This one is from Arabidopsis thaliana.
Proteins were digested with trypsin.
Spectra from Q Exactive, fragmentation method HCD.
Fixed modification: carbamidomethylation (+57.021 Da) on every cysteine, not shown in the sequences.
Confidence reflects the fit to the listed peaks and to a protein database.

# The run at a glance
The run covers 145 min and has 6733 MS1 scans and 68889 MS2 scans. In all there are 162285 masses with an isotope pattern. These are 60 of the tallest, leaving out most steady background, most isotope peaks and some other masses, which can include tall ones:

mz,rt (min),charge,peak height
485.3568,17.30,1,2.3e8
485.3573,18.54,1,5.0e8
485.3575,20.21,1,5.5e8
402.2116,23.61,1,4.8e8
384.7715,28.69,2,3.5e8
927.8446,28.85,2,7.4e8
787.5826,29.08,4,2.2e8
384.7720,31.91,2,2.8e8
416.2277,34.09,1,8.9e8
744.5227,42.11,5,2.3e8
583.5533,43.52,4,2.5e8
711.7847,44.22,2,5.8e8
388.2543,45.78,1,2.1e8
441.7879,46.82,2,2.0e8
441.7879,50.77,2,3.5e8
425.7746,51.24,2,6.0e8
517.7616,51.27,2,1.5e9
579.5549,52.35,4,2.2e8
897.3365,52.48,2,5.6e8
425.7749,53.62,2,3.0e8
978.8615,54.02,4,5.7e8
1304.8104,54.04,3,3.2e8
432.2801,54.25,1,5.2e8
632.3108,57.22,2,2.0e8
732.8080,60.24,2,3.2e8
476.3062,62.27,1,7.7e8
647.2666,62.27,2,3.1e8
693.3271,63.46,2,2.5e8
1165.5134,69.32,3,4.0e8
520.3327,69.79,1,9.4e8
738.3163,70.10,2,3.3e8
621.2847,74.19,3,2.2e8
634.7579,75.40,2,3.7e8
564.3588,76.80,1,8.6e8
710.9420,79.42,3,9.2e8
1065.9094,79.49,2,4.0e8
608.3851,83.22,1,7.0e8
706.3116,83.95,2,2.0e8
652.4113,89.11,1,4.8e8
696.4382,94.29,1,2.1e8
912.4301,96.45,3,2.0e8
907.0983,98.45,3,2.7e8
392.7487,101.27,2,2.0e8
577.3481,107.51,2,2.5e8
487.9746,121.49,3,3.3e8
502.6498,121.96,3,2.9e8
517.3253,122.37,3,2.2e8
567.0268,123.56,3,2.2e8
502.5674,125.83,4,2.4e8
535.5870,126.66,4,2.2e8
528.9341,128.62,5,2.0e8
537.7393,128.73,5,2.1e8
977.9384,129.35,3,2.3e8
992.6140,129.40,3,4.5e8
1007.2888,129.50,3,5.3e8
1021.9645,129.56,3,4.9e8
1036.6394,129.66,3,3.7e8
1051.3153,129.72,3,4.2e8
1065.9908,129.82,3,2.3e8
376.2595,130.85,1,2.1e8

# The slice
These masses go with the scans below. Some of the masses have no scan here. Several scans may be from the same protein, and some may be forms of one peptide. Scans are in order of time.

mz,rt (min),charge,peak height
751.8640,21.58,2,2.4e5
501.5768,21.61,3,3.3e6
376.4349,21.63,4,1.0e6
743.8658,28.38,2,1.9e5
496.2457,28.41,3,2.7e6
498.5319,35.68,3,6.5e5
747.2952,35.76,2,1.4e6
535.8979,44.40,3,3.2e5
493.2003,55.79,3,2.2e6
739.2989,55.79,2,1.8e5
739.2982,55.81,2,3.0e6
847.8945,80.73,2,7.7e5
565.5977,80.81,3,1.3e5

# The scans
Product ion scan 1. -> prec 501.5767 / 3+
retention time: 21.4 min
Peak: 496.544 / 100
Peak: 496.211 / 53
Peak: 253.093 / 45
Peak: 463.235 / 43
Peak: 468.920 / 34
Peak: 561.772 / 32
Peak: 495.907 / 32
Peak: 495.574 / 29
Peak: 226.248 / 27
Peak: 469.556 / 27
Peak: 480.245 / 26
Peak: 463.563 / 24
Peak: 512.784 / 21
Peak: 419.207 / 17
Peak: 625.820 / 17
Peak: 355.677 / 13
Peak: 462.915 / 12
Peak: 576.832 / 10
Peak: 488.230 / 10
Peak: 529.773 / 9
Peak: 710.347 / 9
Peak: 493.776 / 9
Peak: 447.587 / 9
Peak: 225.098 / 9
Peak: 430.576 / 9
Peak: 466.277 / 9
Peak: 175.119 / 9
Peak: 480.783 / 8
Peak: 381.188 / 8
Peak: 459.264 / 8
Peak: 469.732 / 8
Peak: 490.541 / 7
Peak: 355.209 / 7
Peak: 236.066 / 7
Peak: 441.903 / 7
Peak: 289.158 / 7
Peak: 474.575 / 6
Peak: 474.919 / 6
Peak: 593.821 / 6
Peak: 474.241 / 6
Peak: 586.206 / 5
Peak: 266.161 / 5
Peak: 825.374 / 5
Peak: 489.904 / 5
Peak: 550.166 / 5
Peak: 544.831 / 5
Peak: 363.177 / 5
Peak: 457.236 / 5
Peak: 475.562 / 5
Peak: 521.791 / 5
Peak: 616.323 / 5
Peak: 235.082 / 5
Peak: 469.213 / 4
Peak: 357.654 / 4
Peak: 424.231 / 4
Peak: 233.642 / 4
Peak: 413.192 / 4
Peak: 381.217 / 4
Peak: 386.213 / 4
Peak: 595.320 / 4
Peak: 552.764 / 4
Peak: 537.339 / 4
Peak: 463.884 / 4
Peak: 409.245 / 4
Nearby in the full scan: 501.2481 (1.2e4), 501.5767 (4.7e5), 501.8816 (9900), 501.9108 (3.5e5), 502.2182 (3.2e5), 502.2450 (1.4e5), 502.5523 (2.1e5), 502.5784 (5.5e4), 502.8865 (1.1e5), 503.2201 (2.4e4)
Top candidate: DHKPPTLKS[Phospho]PM[Oxidation]R [firm]
From: hypothetical protein (AT9943_LOCUS1187, A0A7G2DQK5)
Assignments: 175.119 is y1 +R | 419.207 is y3 +PM[Oxidation] | 586.206 is y4 +S[Phospho] | 357.654 is y5 2+ +K | 561.772 is y9 2+ | 625.820 is y10 2+ +K | 463.235 is y11 3+ +H | 253.093 is b2 +DH | 381.188 is b3 +K | 459.264 is b8 2+ | 355.209 is y3-CH4SO | 488.230 is y4-H3PO4 | 616.323 is y5-H3PO4 | 512.784 is y9-H3PO4 2+ | 529.773 is y9-CH4SO 2+ | 552.764 is y9-H2O 2+ | 576.832 is y10-H3PO4 2+ | 593.821 is y10-CH4SO 2+ | 235.082 is b2-H2O | 363.177 is b3-H2O | 386.213 is b7-H2O 2+ | 493.776 is b9-H3PO4 2+ | 225.098 is a2 | 468.920 is precursor-H3PO4 3+ | 480.245 is precursor-CH4SO 3+ | 495.574 is precursor-H2O 3+ | 495.907 is precursor-NH3 3+ | 409.245 is internal PPTL | 537.339 is internal PPTLK

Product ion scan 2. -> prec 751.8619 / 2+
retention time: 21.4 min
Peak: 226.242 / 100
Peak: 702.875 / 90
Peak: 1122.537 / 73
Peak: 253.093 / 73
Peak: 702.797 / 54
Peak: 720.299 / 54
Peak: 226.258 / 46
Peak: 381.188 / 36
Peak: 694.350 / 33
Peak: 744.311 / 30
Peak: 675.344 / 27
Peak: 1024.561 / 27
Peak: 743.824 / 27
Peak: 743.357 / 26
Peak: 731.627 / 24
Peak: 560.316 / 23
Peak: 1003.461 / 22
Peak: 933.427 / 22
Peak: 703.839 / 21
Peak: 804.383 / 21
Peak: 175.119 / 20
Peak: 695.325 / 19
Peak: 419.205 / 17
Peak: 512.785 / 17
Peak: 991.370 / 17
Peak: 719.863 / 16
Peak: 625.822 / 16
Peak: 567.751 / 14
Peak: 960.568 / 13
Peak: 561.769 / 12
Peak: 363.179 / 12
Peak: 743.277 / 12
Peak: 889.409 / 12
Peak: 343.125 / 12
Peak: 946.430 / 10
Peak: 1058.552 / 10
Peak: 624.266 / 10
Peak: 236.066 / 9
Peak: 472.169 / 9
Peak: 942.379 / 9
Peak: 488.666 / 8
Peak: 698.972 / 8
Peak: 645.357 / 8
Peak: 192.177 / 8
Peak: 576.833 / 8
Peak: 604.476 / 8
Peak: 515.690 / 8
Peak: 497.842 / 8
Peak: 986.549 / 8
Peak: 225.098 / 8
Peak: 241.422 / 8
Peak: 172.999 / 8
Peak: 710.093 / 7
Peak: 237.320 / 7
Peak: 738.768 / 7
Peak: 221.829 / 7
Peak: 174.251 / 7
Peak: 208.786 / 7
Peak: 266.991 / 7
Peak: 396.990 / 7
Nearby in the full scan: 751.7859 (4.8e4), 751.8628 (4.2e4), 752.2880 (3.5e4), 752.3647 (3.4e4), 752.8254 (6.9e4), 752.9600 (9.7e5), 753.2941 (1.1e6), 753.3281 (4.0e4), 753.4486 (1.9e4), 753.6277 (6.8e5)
The same neutral mass as scan 1, in a different charge state and at about the same time. Shared peaks include that scan's b2, b3, y1, y3, y9 2+ and y10 2+.
Top candidate: DHKPPTLKS[Phospho]PM[Oxidation]R [fair] or DHKPPT[Phospho]LKSPM[Oxidation]R [speculative]
From: hypothetical protein (AT9943_LOCUS1187, A0A7G2DQK5)
Assignments (best match): 175.119 is y1 +R | 419.205 is y3 +PM[Oxidation] | 1122.537 is y9 | 561.769 is y9 2+ | 625.822 is y10 2+ +K | 694.350 is y11 2+ +H | 253.093 is b2 +DH | 381.188 is b3 +K | 1024.561 is y9-H3PO4 | 512.785 is y9-H3PO4 2+ | 576.833 is y10-H3PO4 2+ | 645.357 is y11-H3PO4 2+ | 363.179 is b3-H2O | 986.549 is b9-H3PO4 | 225.098 is a2 | 702.875 is precursor-H3PO4 2+ | 719.863 is precursor-CH4SO 2+ | 743.357 is precursor-NH3 2+

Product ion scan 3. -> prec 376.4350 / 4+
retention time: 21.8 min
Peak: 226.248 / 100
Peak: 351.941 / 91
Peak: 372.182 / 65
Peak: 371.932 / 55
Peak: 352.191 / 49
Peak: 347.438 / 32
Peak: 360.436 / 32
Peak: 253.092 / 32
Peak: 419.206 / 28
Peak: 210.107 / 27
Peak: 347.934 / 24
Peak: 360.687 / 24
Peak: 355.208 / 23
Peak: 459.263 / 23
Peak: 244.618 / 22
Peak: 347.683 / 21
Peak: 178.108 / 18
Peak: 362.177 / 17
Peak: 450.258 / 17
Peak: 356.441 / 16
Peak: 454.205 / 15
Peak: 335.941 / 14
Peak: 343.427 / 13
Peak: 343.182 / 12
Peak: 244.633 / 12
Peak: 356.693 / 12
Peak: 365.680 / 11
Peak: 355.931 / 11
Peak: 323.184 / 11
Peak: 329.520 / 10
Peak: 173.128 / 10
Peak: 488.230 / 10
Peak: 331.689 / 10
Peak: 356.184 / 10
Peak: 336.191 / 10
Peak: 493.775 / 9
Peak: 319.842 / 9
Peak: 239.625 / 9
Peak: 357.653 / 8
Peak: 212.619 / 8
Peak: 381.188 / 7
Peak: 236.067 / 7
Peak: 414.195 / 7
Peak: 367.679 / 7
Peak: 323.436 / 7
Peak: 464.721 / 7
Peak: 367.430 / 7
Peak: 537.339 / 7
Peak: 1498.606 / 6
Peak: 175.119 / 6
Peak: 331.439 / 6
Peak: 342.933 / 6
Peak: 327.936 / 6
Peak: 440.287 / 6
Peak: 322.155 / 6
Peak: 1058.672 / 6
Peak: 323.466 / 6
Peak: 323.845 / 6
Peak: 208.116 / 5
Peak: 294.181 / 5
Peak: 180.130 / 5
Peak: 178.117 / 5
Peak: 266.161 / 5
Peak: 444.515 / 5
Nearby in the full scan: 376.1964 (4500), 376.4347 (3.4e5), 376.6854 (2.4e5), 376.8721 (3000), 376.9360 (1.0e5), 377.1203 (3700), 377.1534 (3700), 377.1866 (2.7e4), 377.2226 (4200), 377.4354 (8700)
Same neutral mass as scan 1, at another charge and at about the same time. Shared peaks include scan 1's b2, b3, b8 2+, y1, y3 and y5 2+.
Top candidate: DHKPPTLKS[Phospho]PM[Oxidation]R [firm]
From: hypothetical protein (AT9943_LOCUS1187, A0A7G2DQK5)
Assignments: 175.119 is y1 +R | 322.155 is y2 +M[Oxidation] | 419.206 is y3 +P | 210.107 is y3 2+ | 357.653 is y5 2+ +KS[Phospho] | 414.195 is y6 2+ +L | 464.721 is y7 2+ +T | 253.092 is b2 +DH | 381.188 is b3 +K | 239.625 is b4 2+ +P | 459.263 is b8 2+ | 362.177 is b9 3+ +S[Phospho] | 355.208 is y3-CH4SO | 178.108 is y3-CH4SO 2+ | 488.230 is y4-H3PO4 | 244.618 is y4-H3PO4 2+ | 450.258 is b8-H2O 2+ | 493.775 is b9-H3PO4 2+ | 351.941 is precursor-H3PO4 4+ | 360.436 is precursor-CH4SO 4+ | 371.932 is precursor-H2O 4+ | 372.182 is precursor-NH3 4+ | 266.161 is internal HK | 440.287 is internal PTLK | 537.339 is internal PPTLK | 352.191 is precursor-H3PO4 4+ 13C | 360.687 is precursor-CH4SO 4+ 13C

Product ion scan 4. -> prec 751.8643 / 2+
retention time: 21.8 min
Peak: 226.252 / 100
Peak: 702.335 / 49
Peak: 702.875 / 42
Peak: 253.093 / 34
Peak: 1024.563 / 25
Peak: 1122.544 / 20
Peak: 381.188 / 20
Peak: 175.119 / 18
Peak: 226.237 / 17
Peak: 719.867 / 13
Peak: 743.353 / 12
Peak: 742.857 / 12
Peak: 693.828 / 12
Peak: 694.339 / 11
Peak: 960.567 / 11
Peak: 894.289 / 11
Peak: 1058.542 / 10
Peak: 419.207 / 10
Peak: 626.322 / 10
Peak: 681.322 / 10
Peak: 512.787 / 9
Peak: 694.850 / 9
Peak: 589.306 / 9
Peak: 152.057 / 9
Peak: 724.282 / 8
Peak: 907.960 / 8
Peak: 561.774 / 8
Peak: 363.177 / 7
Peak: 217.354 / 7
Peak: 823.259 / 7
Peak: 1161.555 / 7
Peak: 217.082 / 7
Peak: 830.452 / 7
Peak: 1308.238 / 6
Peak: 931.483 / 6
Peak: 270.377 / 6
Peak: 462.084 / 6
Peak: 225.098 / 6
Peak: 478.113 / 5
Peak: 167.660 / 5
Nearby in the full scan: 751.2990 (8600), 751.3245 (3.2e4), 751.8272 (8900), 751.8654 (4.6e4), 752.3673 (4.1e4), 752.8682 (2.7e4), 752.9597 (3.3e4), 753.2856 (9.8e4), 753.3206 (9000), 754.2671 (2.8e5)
Same neutral mass as scan 3, at another charge and at about the same time. Shared peaks include that scan's b2, b3, y1 and y3.
Top candidate: DHKPPTLKS[Phospho]PM[Oxidation]R [good] or DHKPPT[Phospho]LKSPM[Oxidation]R [speculative]
From: hypothetical protein (AT9943_LOCUS1187, A0A7G2DQK5)
Assignments (best match): 175.119 is y1 +R | 419.207 is y3 +PM[Oxidation] | 1122.544 is y9 | 561.774 is y9 2+ | 253.093 is b2 +DH | 381.188 is b3 +K | 830.452 is y7-H3PO4 | 1024.563 is y9-H3PO4 | 1058.542 is y9-CH4SO | 512.787 is y9-H3PO4 2+ | 363.177 is b3-H2O | 225.098 is a2 | 702.875 is precursor-H3PO4 2+ | 719.867 is precursor-CH4SO 2+ | 742.857 is precursor-H2O 2+ | 743.353 is precursor-NH3 2+

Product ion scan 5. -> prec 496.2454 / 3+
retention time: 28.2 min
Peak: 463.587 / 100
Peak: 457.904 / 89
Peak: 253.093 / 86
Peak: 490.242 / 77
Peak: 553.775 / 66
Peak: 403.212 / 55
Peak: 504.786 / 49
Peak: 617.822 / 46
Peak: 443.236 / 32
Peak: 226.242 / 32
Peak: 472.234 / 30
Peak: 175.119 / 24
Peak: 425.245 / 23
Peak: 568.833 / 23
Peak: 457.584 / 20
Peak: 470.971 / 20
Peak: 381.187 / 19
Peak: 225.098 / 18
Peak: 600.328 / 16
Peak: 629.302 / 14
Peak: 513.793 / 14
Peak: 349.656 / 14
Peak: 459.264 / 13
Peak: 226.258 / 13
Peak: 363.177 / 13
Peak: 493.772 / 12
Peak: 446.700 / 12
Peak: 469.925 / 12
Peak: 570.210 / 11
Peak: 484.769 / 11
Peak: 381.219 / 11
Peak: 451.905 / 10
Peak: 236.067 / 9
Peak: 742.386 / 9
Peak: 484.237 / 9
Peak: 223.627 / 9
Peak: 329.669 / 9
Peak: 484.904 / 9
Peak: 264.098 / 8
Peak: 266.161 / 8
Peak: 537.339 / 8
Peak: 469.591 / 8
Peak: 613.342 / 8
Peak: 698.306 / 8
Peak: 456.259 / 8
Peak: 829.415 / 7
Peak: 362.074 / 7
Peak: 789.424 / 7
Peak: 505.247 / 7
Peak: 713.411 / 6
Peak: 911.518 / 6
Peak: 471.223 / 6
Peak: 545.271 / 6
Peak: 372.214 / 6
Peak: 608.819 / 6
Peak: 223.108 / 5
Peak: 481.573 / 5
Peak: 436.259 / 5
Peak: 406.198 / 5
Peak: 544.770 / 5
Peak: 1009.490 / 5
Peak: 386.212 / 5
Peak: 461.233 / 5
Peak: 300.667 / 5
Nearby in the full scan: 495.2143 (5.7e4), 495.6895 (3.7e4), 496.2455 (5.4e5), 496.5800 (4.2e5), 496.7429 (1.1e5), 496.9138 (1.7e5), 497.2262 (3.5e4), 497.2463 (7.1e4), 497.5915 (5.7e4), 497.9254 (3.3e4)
Compared with scan 1, this peptide measures about 15.99 Da lighter. The peaks in common include that scan's b2, b3, b8 2+ and y1. Shifted by that mass, divided by the ion's charge: scan 1's y3 to 403.212, y4 to 570.210, y5 2+ to 349.656, y9 2+ to 553.775, y10 2+ to 617.822.
Top candidate: DHKPPTLKS[Phospho]PMR [firm]
From: hypothetical protein (AT9943_LOCUS1187, A0A7G2DQK5)
Assignments: 175.119 is y1 +R | 403.212 is y3 +PM | 570.210 is y4 +S[Phospho] | 698.306 is y5 +K | 349.656 is y5 2+ | 406.198 is y6 2+ +L | 1009.490 is y8 +PT | 505.247 is y8 2+ | 553.775 is y9 2+ +P | 617.822 is y10 2+ +K | 457.904 is y11 3+ +H | 253.093 is b2 +DH | 381.187 is b3 +K | 789.424 is b7 | 459.264 is b8 2+ +K | 472.234 is y4-H3PO4 | 600.328 is y5-H3PO4 | 300.667 is y5-H3PO4 2+ | 713.411 is y6-H3PO4 | 911.518 is y8-H3PO4 | 456.259 is y8-H3PO4 2+ | 504.786 is y9-H3PO4 2+ | 544.770 is y9-H2O 2+ | 568.833 is y10-H3PO4 2+ | 608.819 is y10-H2O 2+ | 363.177 is b3-H2O | 329.669 is b6-H2O 2+ | 386.212 is b7-H2O 2+ | 493.772 is b9-H3PO4 2+ | 225.098 is a2 | 463.587 is precursor-H3PO4 3+ | 490.242 is precursor-H2O 3+ | 266.161 is internal HK | 537.339 is internal PPTLK | 545.271 is y9-H2O 2+ 13C
Probable co-eluting peptide: YSEGIPGNR [z=2] - 443.236 is y4 | 613.342 is y6 | 742.386 is y7 | 829.415 is y8

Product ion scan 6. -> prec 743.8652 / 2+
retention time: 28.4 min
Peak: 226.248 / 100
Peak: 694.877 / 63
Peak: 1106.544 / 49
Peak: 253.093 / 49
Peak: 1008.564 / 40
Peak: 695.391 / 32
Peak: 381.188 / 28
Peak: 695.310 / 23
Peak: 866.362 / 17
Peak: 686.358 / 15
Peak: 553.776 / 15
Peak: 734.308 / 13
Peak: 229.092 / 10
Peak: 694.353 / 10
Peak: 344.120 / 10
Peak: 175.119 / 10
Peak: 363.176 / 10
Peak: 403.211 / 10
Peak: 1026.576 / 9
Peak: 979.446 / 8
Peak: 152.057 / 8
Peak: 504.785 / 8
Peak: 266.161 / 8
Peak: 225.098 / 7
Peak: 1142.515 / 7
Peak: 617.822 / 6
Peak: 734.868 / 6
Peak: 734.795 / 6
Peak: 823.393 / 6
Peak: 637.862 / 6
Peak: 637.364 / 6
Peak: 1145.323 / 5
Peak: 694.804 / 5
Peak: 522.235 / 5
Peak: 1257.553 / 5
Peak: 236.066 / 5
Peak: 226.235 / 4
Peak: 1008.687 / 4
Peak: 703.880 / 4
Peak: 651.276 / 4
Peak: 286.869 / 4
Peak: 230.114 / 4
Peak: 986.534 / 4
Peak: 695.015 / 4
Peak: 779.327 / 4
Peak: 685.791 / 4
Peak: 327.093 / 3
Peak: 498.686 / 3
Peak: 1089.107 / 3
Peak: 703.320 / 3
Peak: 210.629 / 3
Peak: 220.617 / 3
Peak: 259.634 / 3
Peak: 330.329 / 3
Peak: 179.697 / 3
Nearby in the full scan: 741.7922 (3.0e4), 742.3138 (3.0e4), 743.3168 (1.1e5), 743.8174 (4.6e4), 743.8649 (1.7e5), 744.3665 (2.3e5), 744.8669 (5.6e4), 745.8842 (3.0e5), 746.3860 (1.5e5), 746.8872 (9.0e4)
The same neutral mass as scan 5, at another charge and at about the same time. The peaks in common include scan 5's b2, b3, y1, y3, y9 2+ and y10 2+.
Top candidate: DHKPPTLKS[Phospho]PMR [fair] or DHKPPT[Phospho]LKSPMR [speculative]
From: hypothetical protein (AT9943_LOCUS1187, A0A7G2DQK5)
Assignments (best match): 175.119 is y1 +R | 403.211 is y3 +PM | 1106.544 is y9 | 553.776 is y9 2+ | 617.822 is y10 2+ +K | 686.358 is y11 2+ +H | 253.093 is b2 +DH | 381.188 is b3 +K | 1008.564 is y9-H3PO4 | 504.785 is y9-H3PO4 2+ | 637.364 is y11-H3PO4 2+ | 363.176 is b3-H2O | 986.534 is b9-H3PO4 | 225.098 is a2 | 694.877 is precursor-H3PO4 2+ | 266.161 is internal HK | 637.862 is y11-H3PO4 2+ 13C

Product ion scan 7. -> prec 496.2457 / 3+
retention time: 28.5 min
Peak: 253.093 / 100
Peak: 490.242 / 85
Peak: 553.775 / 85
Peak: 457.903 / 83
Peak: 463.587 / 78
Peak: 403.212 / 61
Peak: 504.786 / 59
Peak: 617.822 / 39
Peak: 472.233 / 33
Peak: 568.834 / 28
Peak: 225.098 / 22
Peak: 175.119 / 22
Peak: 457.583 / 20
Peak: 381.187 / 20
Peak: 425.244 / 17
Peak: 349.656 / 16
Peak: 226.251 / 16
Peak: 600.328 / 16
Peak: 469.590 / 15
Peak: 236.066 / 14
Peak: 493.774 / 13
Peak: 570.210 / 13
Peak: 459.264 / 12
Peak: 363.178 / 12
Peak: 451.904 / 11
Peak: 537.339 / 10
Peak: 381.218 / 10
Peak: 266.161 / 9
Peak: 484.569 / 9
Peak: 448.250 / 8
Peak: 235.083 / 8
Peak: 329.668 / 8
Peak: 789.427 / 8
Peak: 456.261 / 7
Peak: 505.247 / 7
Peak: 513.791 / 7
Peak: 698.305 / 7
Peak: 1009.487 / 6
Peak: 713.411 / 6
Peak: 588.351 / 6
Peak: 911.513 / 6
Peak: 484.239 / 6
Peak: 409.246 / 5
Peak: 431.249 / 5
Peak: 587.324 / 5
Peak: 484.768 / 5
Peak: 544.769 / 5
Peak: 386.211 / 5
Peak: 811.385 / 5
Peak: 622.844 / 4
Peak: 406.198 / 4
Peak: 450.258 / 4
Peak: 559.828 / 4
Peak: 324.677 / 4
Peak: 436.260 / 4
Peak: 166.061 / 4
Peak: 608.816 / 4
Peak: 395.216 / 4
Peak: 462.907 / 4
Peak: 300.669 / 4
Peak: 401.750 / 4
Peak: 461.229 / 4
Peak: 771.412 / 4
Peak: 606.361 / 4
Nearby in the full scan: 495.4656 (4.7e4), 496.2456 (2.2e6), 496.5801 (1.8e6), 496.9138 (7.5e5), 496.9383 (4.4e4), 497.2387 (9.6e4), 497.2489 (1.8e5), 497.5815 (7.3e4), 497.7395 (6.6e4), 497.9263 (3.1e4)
The same precursor as scan 5 and at about the same time. Shared peaks include that scan's y5, y5 2+, y6 2+, y8, y8 2+, y9 2+, y10 2+ and y11 3+.
Top candidate: DHKPPTLKS[Phospho]PMR [firm]
From: hypothetical protein (AT9943_LOCUS1187, A0A7G2DQK5)
Assignments: 175.119 is y1 +R | 403.212 is y3 +PM | 570.210 is y4 +S[Phospho] | 698.305 is y5 +K | 349.656 is y5 2+ | 811.385 is y6 +L | 406.198 is y6 2+ | 1009.487 is y8 +PT | 505.247 is y8 2+ | 553.775 is y9 2+ +P | 617.822 is y10 2+ +K | 457.903 is y11 3+ +H | 253.093 is b2 +DH | 381.187 is b3 +K | 789.427 is b7 | 395.216 is b7 2+ | 459.264 is b8 2+ +K | 472.233 is y4-H3PO4 | 600.328 is y5-H3PO4 | 300.669 is y5-H3PO4 2+ | 713.411 is y6-H3PO4 | 911.513 is y8-H3PO4 | 456.261 is y8-H3PO4 2+ | 504.786 is y9-H3PO4 2+ | 544.769 is y9-H2O 2+ | 568.834 is y10-H3PO4 2+ | 608.816 is y10-H2O 2+ | 235.083 is b2-H2O | 363.178 is b3-H2O | 329.668 is b6-H2O 2+ | 771.412 is b7-H2O | 386.211 is b7-H2O 2+ | 450.258 is b8-H2O 2+ | 493.774 is b9-H3PO4 2+ | 225.098 is a2 | 463.587 is precursor-H3PO4 3+ | 490.242 is precursor-H2O 3+ | 266.161 is internal HK | 409.246 is internal PPTL | 537.339 is internal PPTLK

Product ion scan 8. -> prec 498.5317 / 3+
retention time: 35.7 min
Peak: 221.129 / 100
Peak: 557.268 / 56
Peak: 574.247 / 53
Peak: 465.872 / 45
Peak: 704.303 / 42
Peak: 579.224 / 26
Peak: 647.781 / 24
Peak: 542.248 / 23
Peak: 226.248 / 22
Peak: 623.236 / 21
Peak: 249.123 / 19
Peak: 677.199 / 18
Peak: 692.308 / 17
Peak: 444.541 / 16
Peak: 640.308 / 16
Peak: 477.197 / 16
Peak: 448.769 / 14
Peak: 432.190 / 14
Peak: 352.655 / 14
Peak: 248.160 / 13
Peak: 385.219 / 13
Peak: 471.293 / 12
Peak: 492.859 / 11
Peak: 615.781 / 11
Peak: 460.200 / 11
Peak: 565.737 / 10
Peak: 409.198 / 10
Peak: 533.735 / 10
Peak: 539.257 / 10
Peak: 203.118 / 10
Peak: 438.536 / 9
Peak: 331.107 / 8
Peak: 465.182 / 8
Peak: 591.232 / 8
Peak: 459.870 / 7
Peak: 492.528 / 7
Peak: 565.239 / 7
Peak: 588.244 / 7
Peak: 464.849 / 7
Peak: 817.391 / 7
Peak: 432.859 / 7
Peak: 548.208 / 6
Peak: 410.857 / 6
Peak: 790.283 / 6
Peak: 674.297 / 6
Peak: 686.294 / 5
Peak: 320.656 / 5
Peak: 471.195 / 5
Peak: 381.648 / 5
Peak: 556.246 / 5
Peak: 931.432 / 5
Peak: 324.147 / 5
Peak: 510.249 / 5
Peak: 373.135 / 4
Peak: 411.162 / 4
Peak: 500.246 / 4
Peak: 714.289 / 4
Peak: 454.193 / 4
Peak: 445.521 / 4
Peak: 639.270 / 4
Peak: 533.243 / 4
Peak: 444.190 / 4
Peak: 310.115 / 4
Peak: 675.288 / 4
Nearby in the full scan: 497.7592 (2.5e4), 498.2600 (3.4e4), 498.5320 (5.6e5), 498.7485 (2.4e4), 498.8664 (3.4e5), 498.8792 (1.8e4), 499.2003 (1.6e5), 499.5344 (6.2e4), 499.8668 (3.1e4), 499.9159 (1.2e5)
Top candidate: TFS[Phospho]M[Oxidation]NLM[Oxidation]GDHTK [firm]
From: hypothetical protein (AT9943_LOCUS1187, A0A7G2DQK5)
Assignments: 248.160 is y2 +TK | 385.219 is y3 +H | 500.246 is y4 +D | 557.268 is y5 +G | 704.303 is y6 +M[Oxidation] | 352.655 is y6 2+ | 817.391 is y7 +L | 409.198 is y7 2+ | 931.432 is y8 +N | 623.236 is y10 2+ +S[Phospho]M[Oxidation] | 464.849 is y11 3+ +F | 249.123 is b2 +TF | 677.199 is b5 +S[Phospho]M[Oxidation]N | 790.283 is b6 +L | 539.257 is y5-H2O | 640.308 is y6-CH4SO | 686.294 is y6-H2O | 320.656 is y6-CH4SO 2+ | 574.247 is y10-H3PO4 2+ | 591.232 is y10-CH4SO 2+ | 647.781 is y11-H3PO4 2+ | 465.182 is b4-H3PO4 | 579.224 is b5-H3PO4 | 692.308 is b6-H3PO4 | 221.129 is a2 | 465.872 is precursor-H3PO4 3+ | 477.197 is precursor-CH4SO 3+ | 492.528 is precursor-H2O 3+ | 492.859 is precursor-NH3 3+ | 310.115 is internal GDH | 411.162 is internal GDHT | 432.190 is internal NLM[Oxidation]G

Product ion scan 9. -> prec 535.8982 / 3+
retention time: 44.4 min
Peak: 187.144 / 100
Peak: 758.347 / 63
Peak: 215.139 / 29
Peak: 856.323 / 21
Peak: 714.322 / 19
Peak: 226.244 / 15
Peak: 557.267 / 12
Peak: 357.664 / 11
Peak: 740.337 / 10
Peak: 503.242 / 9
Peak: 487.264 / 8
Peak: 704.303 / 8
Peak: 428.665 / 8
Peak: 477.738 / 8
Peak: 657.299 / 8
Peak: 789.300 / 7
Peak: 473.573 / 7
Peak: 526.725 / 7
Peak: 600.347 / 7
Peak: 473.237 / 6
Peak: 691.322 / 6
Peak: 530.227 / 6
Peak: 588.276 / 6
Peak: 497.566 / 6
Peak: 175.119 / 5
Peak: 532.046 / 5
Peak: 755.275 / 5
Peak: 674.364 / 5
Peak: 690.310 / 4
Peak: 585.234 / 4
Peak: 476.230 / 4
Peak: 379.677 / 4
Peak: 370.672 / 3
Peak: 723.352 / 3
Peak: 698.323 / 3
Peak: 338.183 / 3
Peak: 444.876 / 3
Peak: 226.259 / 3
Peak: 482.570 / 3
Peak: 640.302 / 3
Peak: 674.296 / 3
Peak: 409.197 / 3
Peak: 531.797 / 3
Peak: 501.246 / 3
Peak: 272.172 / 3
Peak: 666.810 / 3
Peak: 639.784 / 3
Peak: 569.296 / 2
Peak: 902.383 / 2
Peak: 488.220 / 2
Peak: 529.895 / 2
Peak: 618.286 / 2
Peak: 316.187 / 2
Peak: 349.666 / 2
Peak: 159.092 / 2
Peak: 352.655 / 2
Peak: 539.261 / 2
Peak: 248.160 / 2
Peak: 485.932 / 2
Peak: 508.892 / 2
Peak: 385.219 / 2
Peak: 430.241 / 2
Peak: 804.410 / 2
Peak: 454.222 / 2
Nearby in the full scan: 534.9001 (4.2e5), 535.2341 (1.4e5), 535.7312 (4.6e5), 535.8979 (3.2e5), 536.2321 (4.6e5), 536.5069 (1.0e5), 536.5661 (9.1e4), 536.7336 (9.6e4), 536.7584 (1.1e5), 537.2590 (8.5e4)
Relative to scan 8, this peptide measures about 112.10 Da heavier. The peaks in common include scan 8's y2, y3, y5, y6, y6 2+ and y7 2+. Shifted by that mass: that scan's b5 to 789.300 (b6 here), b6 to 902.383 (b7 here).
Top candidate: KTFS[Phospho]MNLM[Oxidation]GDHTK [good] or KT[Phospho]FSMNLM[Oxidation]GDHTK [speculative]
From: hypothetical protein (AT9943_LOCUS1187, A0A7G2DQK5)
Assignments (best match): 248.160 is y2 +TK | 385.219 is y3 +H | 557.267 is y5 +GD | 704.303 is y6 +M[Oxidation] | 352.655 is y6 2+ | 409.197 is y7 2+ +L | 789.300 is b6 | 902.383 is b7 +L | 539.261 is y5-H2O | 640.302 is y6-CH4SO | 639.784 is y11-H3PO4 2+ | 690.310 is y12-H3PO4 2+ | 691.322 is b6-H3PO4 | 804.410 is b7-H3PO4 | 476.230 is b8-H3PO4 2+ | 503.242 is precursor-H3PO4 3+ | 529.895 is precursor-H2O 3+ | 530.227 is precursor-NH3 3+

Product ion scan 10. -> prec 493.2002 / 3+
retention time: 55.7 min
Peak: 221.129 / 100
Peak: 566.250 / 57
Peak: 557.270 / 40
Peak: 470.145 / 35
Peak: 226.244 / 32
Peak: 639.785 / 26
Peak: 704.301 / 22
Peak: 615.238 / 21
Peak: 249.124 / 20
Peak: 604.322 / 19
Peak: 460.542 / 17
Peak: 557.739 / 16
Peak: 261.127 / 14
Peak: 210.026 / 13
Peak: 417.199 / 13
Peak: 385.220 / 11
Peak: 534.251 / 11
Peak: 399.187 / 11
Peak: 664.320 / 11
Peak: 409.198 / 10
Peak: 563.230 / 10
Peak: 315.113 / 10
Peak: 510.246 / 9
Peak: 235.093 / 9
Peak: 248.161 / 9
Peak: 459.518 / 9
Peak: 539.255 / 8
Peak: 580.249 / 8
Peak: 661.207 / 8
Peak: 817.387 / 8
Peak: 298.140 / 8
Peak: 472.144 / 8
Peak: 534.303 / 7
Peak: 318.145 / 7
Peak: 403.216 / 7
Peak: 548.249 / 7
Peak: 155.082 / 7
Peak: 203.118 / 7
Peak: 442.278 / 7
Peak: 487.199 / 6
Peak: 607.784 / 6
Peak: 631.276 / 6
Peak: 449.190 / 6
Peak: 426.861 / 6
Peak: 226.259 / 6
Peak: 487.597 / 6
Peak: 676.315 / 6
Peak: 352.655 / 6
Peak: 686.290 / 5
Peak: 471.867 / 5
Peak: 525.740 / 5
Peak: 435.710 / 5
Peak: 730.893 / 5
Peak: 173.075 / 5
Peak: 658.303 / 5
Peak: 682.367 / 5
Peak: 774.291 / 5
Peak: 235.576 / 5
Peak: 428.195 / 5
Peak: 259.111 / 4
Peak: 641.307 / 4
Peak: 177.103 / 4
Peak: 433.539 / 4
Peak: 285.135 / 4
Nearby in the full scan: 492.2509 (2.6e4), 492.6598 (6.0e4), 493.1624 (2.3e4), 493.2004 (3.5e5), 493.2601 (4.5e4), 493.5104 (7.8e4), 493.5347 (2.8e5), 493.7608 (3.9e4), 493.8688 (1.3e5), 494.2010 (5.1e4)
Relative to scan 8, the neutral mass is about 15.99 Da lighter. The peaks in common include that scan's b2, y2, y3, y5, y6, y6 2+, y7 and y7 2+. Shifted by that mass, divided by the ion's charge: that scan's b5 to 661.207, b6 to 774.291, y10 2+ to 615.238, y11 3+ to 459.518.
Top candidate: TFS[Phospho]MNLM[Oxidation]GDHTK [firm]
From: hypothetical protein (AT9943_LOCUS1187, A0A7G2DQK5)
Assignments: 248.161 is y2 +TK | 385.220 is y3 +H | 557.270 is y5 +GD | 704.301 is y6 +M[Oxidation] | 352.655 is y6 2+ | 817.387 is y7 +L | 409.198 is y7 2+ | 615.238 is y10 2+ +S[Phospho]MN | 459.518 is y11 3+ +F | 249.124 is b2 +TF | 661.207 is b5 +S[Phospho]MN | 774.291 is b6 +L | 539.255 is y5-H2O | 686.290 is y6-H2O | 566.250 is y10-H3PO4 2+ | 639.785 is y11-H3PO4 2+ | 318.145 is b3-H3PO4 | 449.190 is b4-H3PO4 | 563.230 is b5-H3PO4 | 676.315 is b6-H3PO4 | 221.129 is a2 | 460.542 is precursor-H3PO4 3+ | 471.867 is precursor-CH4SO 3+ | 487.199 is precursor-H2O 3+ | 261.127 is internal LM[Oxidation]

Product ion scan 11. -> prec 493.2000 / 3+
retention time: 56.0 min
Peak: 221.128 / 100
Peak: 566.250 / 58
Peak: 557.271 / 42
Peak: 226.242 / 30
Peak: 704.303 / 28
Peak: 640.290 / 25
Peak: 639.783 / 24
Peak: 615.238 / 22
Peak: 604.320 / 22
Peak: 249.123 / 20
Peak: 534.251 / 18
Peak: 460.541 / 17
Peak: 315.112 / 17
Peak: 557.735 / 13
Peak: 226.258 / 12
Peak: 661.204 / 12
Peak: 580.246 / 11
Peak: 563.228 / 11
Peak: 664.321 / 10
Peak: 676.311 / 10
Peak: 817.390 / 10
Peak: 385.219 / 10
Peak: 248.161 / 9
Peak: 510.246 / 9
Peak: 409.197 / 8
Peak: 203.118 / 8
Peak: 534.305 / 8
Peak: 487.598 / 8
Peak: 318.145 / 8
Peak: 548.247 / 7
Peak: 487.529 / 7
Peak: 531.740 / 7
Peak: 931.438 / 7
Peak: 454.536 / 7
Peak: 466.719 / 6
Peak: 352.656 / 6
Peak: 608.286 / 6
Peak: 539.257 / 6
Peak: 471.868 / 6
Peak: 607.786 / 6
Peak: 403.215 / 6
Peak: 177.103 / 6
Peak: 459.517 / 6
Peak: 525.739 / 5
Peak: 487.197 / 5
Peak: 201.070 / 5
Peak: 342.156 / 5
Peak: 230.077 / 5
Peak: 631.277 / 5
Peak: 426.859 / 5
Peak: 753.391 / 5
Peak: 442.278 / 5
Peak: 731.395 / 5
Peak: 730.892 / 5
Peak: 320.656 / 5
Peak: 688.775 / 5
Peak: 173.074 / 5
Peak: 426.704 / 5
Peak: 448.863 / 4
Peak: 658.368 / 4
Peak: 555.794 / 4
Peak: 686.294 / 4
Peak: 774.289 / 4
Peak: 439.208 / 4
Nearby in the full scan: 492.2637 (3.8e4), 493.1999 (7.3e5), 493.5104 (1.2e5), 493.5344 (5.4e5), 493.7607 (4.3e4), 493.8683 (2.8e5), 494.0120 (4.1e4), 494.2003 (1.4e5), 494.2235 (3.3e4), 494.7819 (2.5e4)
Same precursor as scan 10 and at about the same time. Recurring here: scan 10's y3, y5, y6, y6 2+, y7, y7 2+, y10 2+ and y11 3+.
Top candidate: TFS[Phospho]MNLM[Oxidation]GDHTK [firm]
From: hypothetical protein (AT9943_LOCUS1187, A0A7G2DQK5)
Assignments: 248.161 is y2 +TK | 385.219 is y3 +H | 557.271 is y5 +GD | 704.303 is y6 +M[Oxidation] | 352.656 is y6 2+ | 817.390 is y7 +L | 409.197 is y7 2+ | 931.438 is y8 +N | 531.740 is y9 2+ +M | 615.238 is y10 2+ +S[Phospho] | 688.775 is y11 2+ +F | 459.517 is y11 3+ | 249.123 is b2 +TF | 661.204 is b5 +S[Phospho]MN | 774.289 is b6 +L | 539.257 is y5-H2O | 686.294 is y6-H2O | 320.656 is y6-CH4SO 2+ | 753.391 is y7-CH4SO | 566.250 is y10-H3PO4 2+ | 639.783 is y11-H3PO4 2+ | 318.145 is b3-H3PO4 | 563.228 is b5-H3PO4 | 676.311 is b6-H3PO4 | 221.128 is a2 | 460.541 is precursor-H3PO4 3+ | 471.868 is precursor-CH4SO 3+ | 487.197 is precursor-H2O 3+ | 487.529 is precursor-NH3 3+ | 640.290 is y11-H3PO4 2+ 13C

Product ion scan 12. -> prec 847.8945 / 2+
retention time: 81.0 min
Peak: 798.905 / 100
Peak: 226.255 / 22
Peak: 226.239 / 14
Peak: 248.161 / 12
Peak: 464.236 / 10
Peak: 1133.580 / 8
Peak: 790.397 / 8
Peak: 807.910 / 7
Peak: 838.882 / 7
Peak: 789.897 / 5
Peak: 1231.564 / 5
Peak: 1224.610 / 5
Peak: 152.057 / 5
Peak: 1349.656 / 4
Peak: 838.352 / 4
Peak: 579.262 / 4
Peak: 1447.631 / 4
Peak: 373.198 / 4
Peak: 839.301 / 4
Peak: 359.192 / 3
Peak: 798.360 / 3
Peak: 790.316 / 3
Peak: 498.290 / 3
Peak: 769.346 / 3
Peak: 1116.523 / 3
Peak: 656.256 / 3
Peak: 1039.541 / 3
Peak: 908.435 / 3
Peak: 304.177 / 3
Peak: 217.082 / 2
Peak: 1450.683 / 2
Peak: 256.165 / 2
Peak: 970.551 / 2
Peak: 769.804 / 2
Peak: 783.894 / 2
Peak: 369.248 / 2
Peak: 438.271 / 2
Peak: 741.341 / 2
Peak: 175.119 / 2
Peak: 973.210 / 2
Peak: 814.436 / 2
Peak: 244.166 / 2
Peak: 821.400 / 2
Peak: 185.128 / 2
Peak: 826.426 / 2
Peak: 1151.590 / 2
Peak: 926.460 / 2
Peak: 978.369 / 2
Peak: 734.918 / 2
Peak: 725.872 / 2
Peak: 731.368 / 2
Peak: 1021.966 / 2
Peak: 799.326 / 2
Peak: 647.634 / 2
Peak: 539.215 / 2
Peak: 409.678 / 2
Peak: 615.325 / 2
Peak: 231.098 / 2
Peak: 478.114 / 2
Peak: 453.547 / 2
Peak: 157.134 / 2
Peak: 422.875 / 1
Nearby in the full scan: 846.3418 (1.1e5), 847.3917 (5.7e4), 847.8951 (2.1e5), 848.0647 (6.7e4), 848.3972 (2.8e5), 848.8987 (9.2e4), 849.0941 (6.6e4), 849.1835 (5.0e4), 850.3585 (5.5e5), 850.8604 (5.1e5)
Top candidate: RFS[Phospho]GQLSFIDSETK [firm]
From: a variant or close relative of hypothetical protein (AT9943_LOCUS1187, A0A7G2DQK5)
Assignments: 248.161 is y2 +TK | 464.236 is y4 +SE | 579.262 is y5 +D | 1039.541 is y9 | 1224.610 is y11 +GQ | 304.177 is b2 +RF | 656.256 is b5 +S[Phospho]GQ | 769.346 is b6 +L | 1116.523 is b9 +SFI | 1231.564 is b10 +D | 1447.631 is b12 +SE | 359.192 is y3-H2O | 821.400 is y7-H2O | 908.435 is y8-H2O | 373.198 is b3-H3PO4 | 838.352 is b7-H2O | 1133.580 is b10-H3PO4 | 1349.656 is b12-H3PO4 | 1450.683 is b13-H3PO4 | 741.341 is a6 | 798.905 is precursor-H3PO4 2+ | 838.882 is precursor-H2O 2+ | 217.082 is internal SE | 231.098 is internal ET

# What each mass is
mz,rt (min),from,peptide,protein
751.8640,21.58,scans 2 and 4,DHKPPTLKS[Phospho]PM[Oxidation]R (site uncertain),hypothetical protein (A0A7G2DQK5)
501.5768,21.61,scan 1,DHKPPTLKS[Phospho]PM[Oxidation]R,hypothetical protein (A0A7G2DQK5)
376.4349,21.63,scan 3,DHKPPTLKS[Phospho]PM[Oxidation]R,hypothetical protein (A0A7G2DQK5)
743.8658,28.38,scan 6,DHKPPTLKS[Phospho]PMR (site uncertain),hypothetical protein (A0A7G2DQK5)
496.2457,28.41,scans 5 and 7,DHKPPTLKS[Phospho]PMR,hypothetical protein (A0A7G2DQK5)
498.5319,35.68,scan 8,TFS[Phospho]M[Oxidation]NLM[Oxidation]GDHTK,hypothetical protein (A0A7G2DQK5)
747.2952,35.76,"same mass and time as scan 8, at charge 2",TFS[Phospho]M[Oxidation]NLM[Oxidation]GDHTK,hypothetical protein (A0A7G2DQK5)
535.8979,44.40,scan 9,KTFS[Phospho]MNLM[Oxidation]GDHTK (site uncertain),hypothetical protein (A0A7G2DQK5)
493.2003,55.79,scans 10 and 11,TFS[Phospho]MNLM[Oxidation]GDHTK,hypothetical protein (A0A7G2DQK5)
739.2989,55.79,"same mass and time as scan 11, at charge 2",TFS[Phospho]MNLM[Oxidation]GDHTK,hypothetical protein (A0A7G2DQK5)
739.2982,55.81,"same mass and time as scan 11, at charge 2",TFS[Phospho]MNLM[Oxidation]GDHTK,hypothetical protein (A0A7G2DQK5)
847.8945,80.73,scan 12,RFS[Phospho]GQLSFIDSETK,a variant or close relative of hypothetical protein (A0A7G2DQK5)
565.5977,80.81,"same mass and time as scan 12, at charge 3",RFS[Phospho]GQLSFIDSETK,a variant or close relative of hypothetical protein (A0A7G2DQK5)

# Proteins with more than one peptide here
- Scans 1, 2, 3, 4, 5, 6, 7, 8, 9, 10, 11 and 12: 4 peptides of hypothetical protein (AT9943_LOCUS1187, A0A7G2DQK5) or of its close relatives.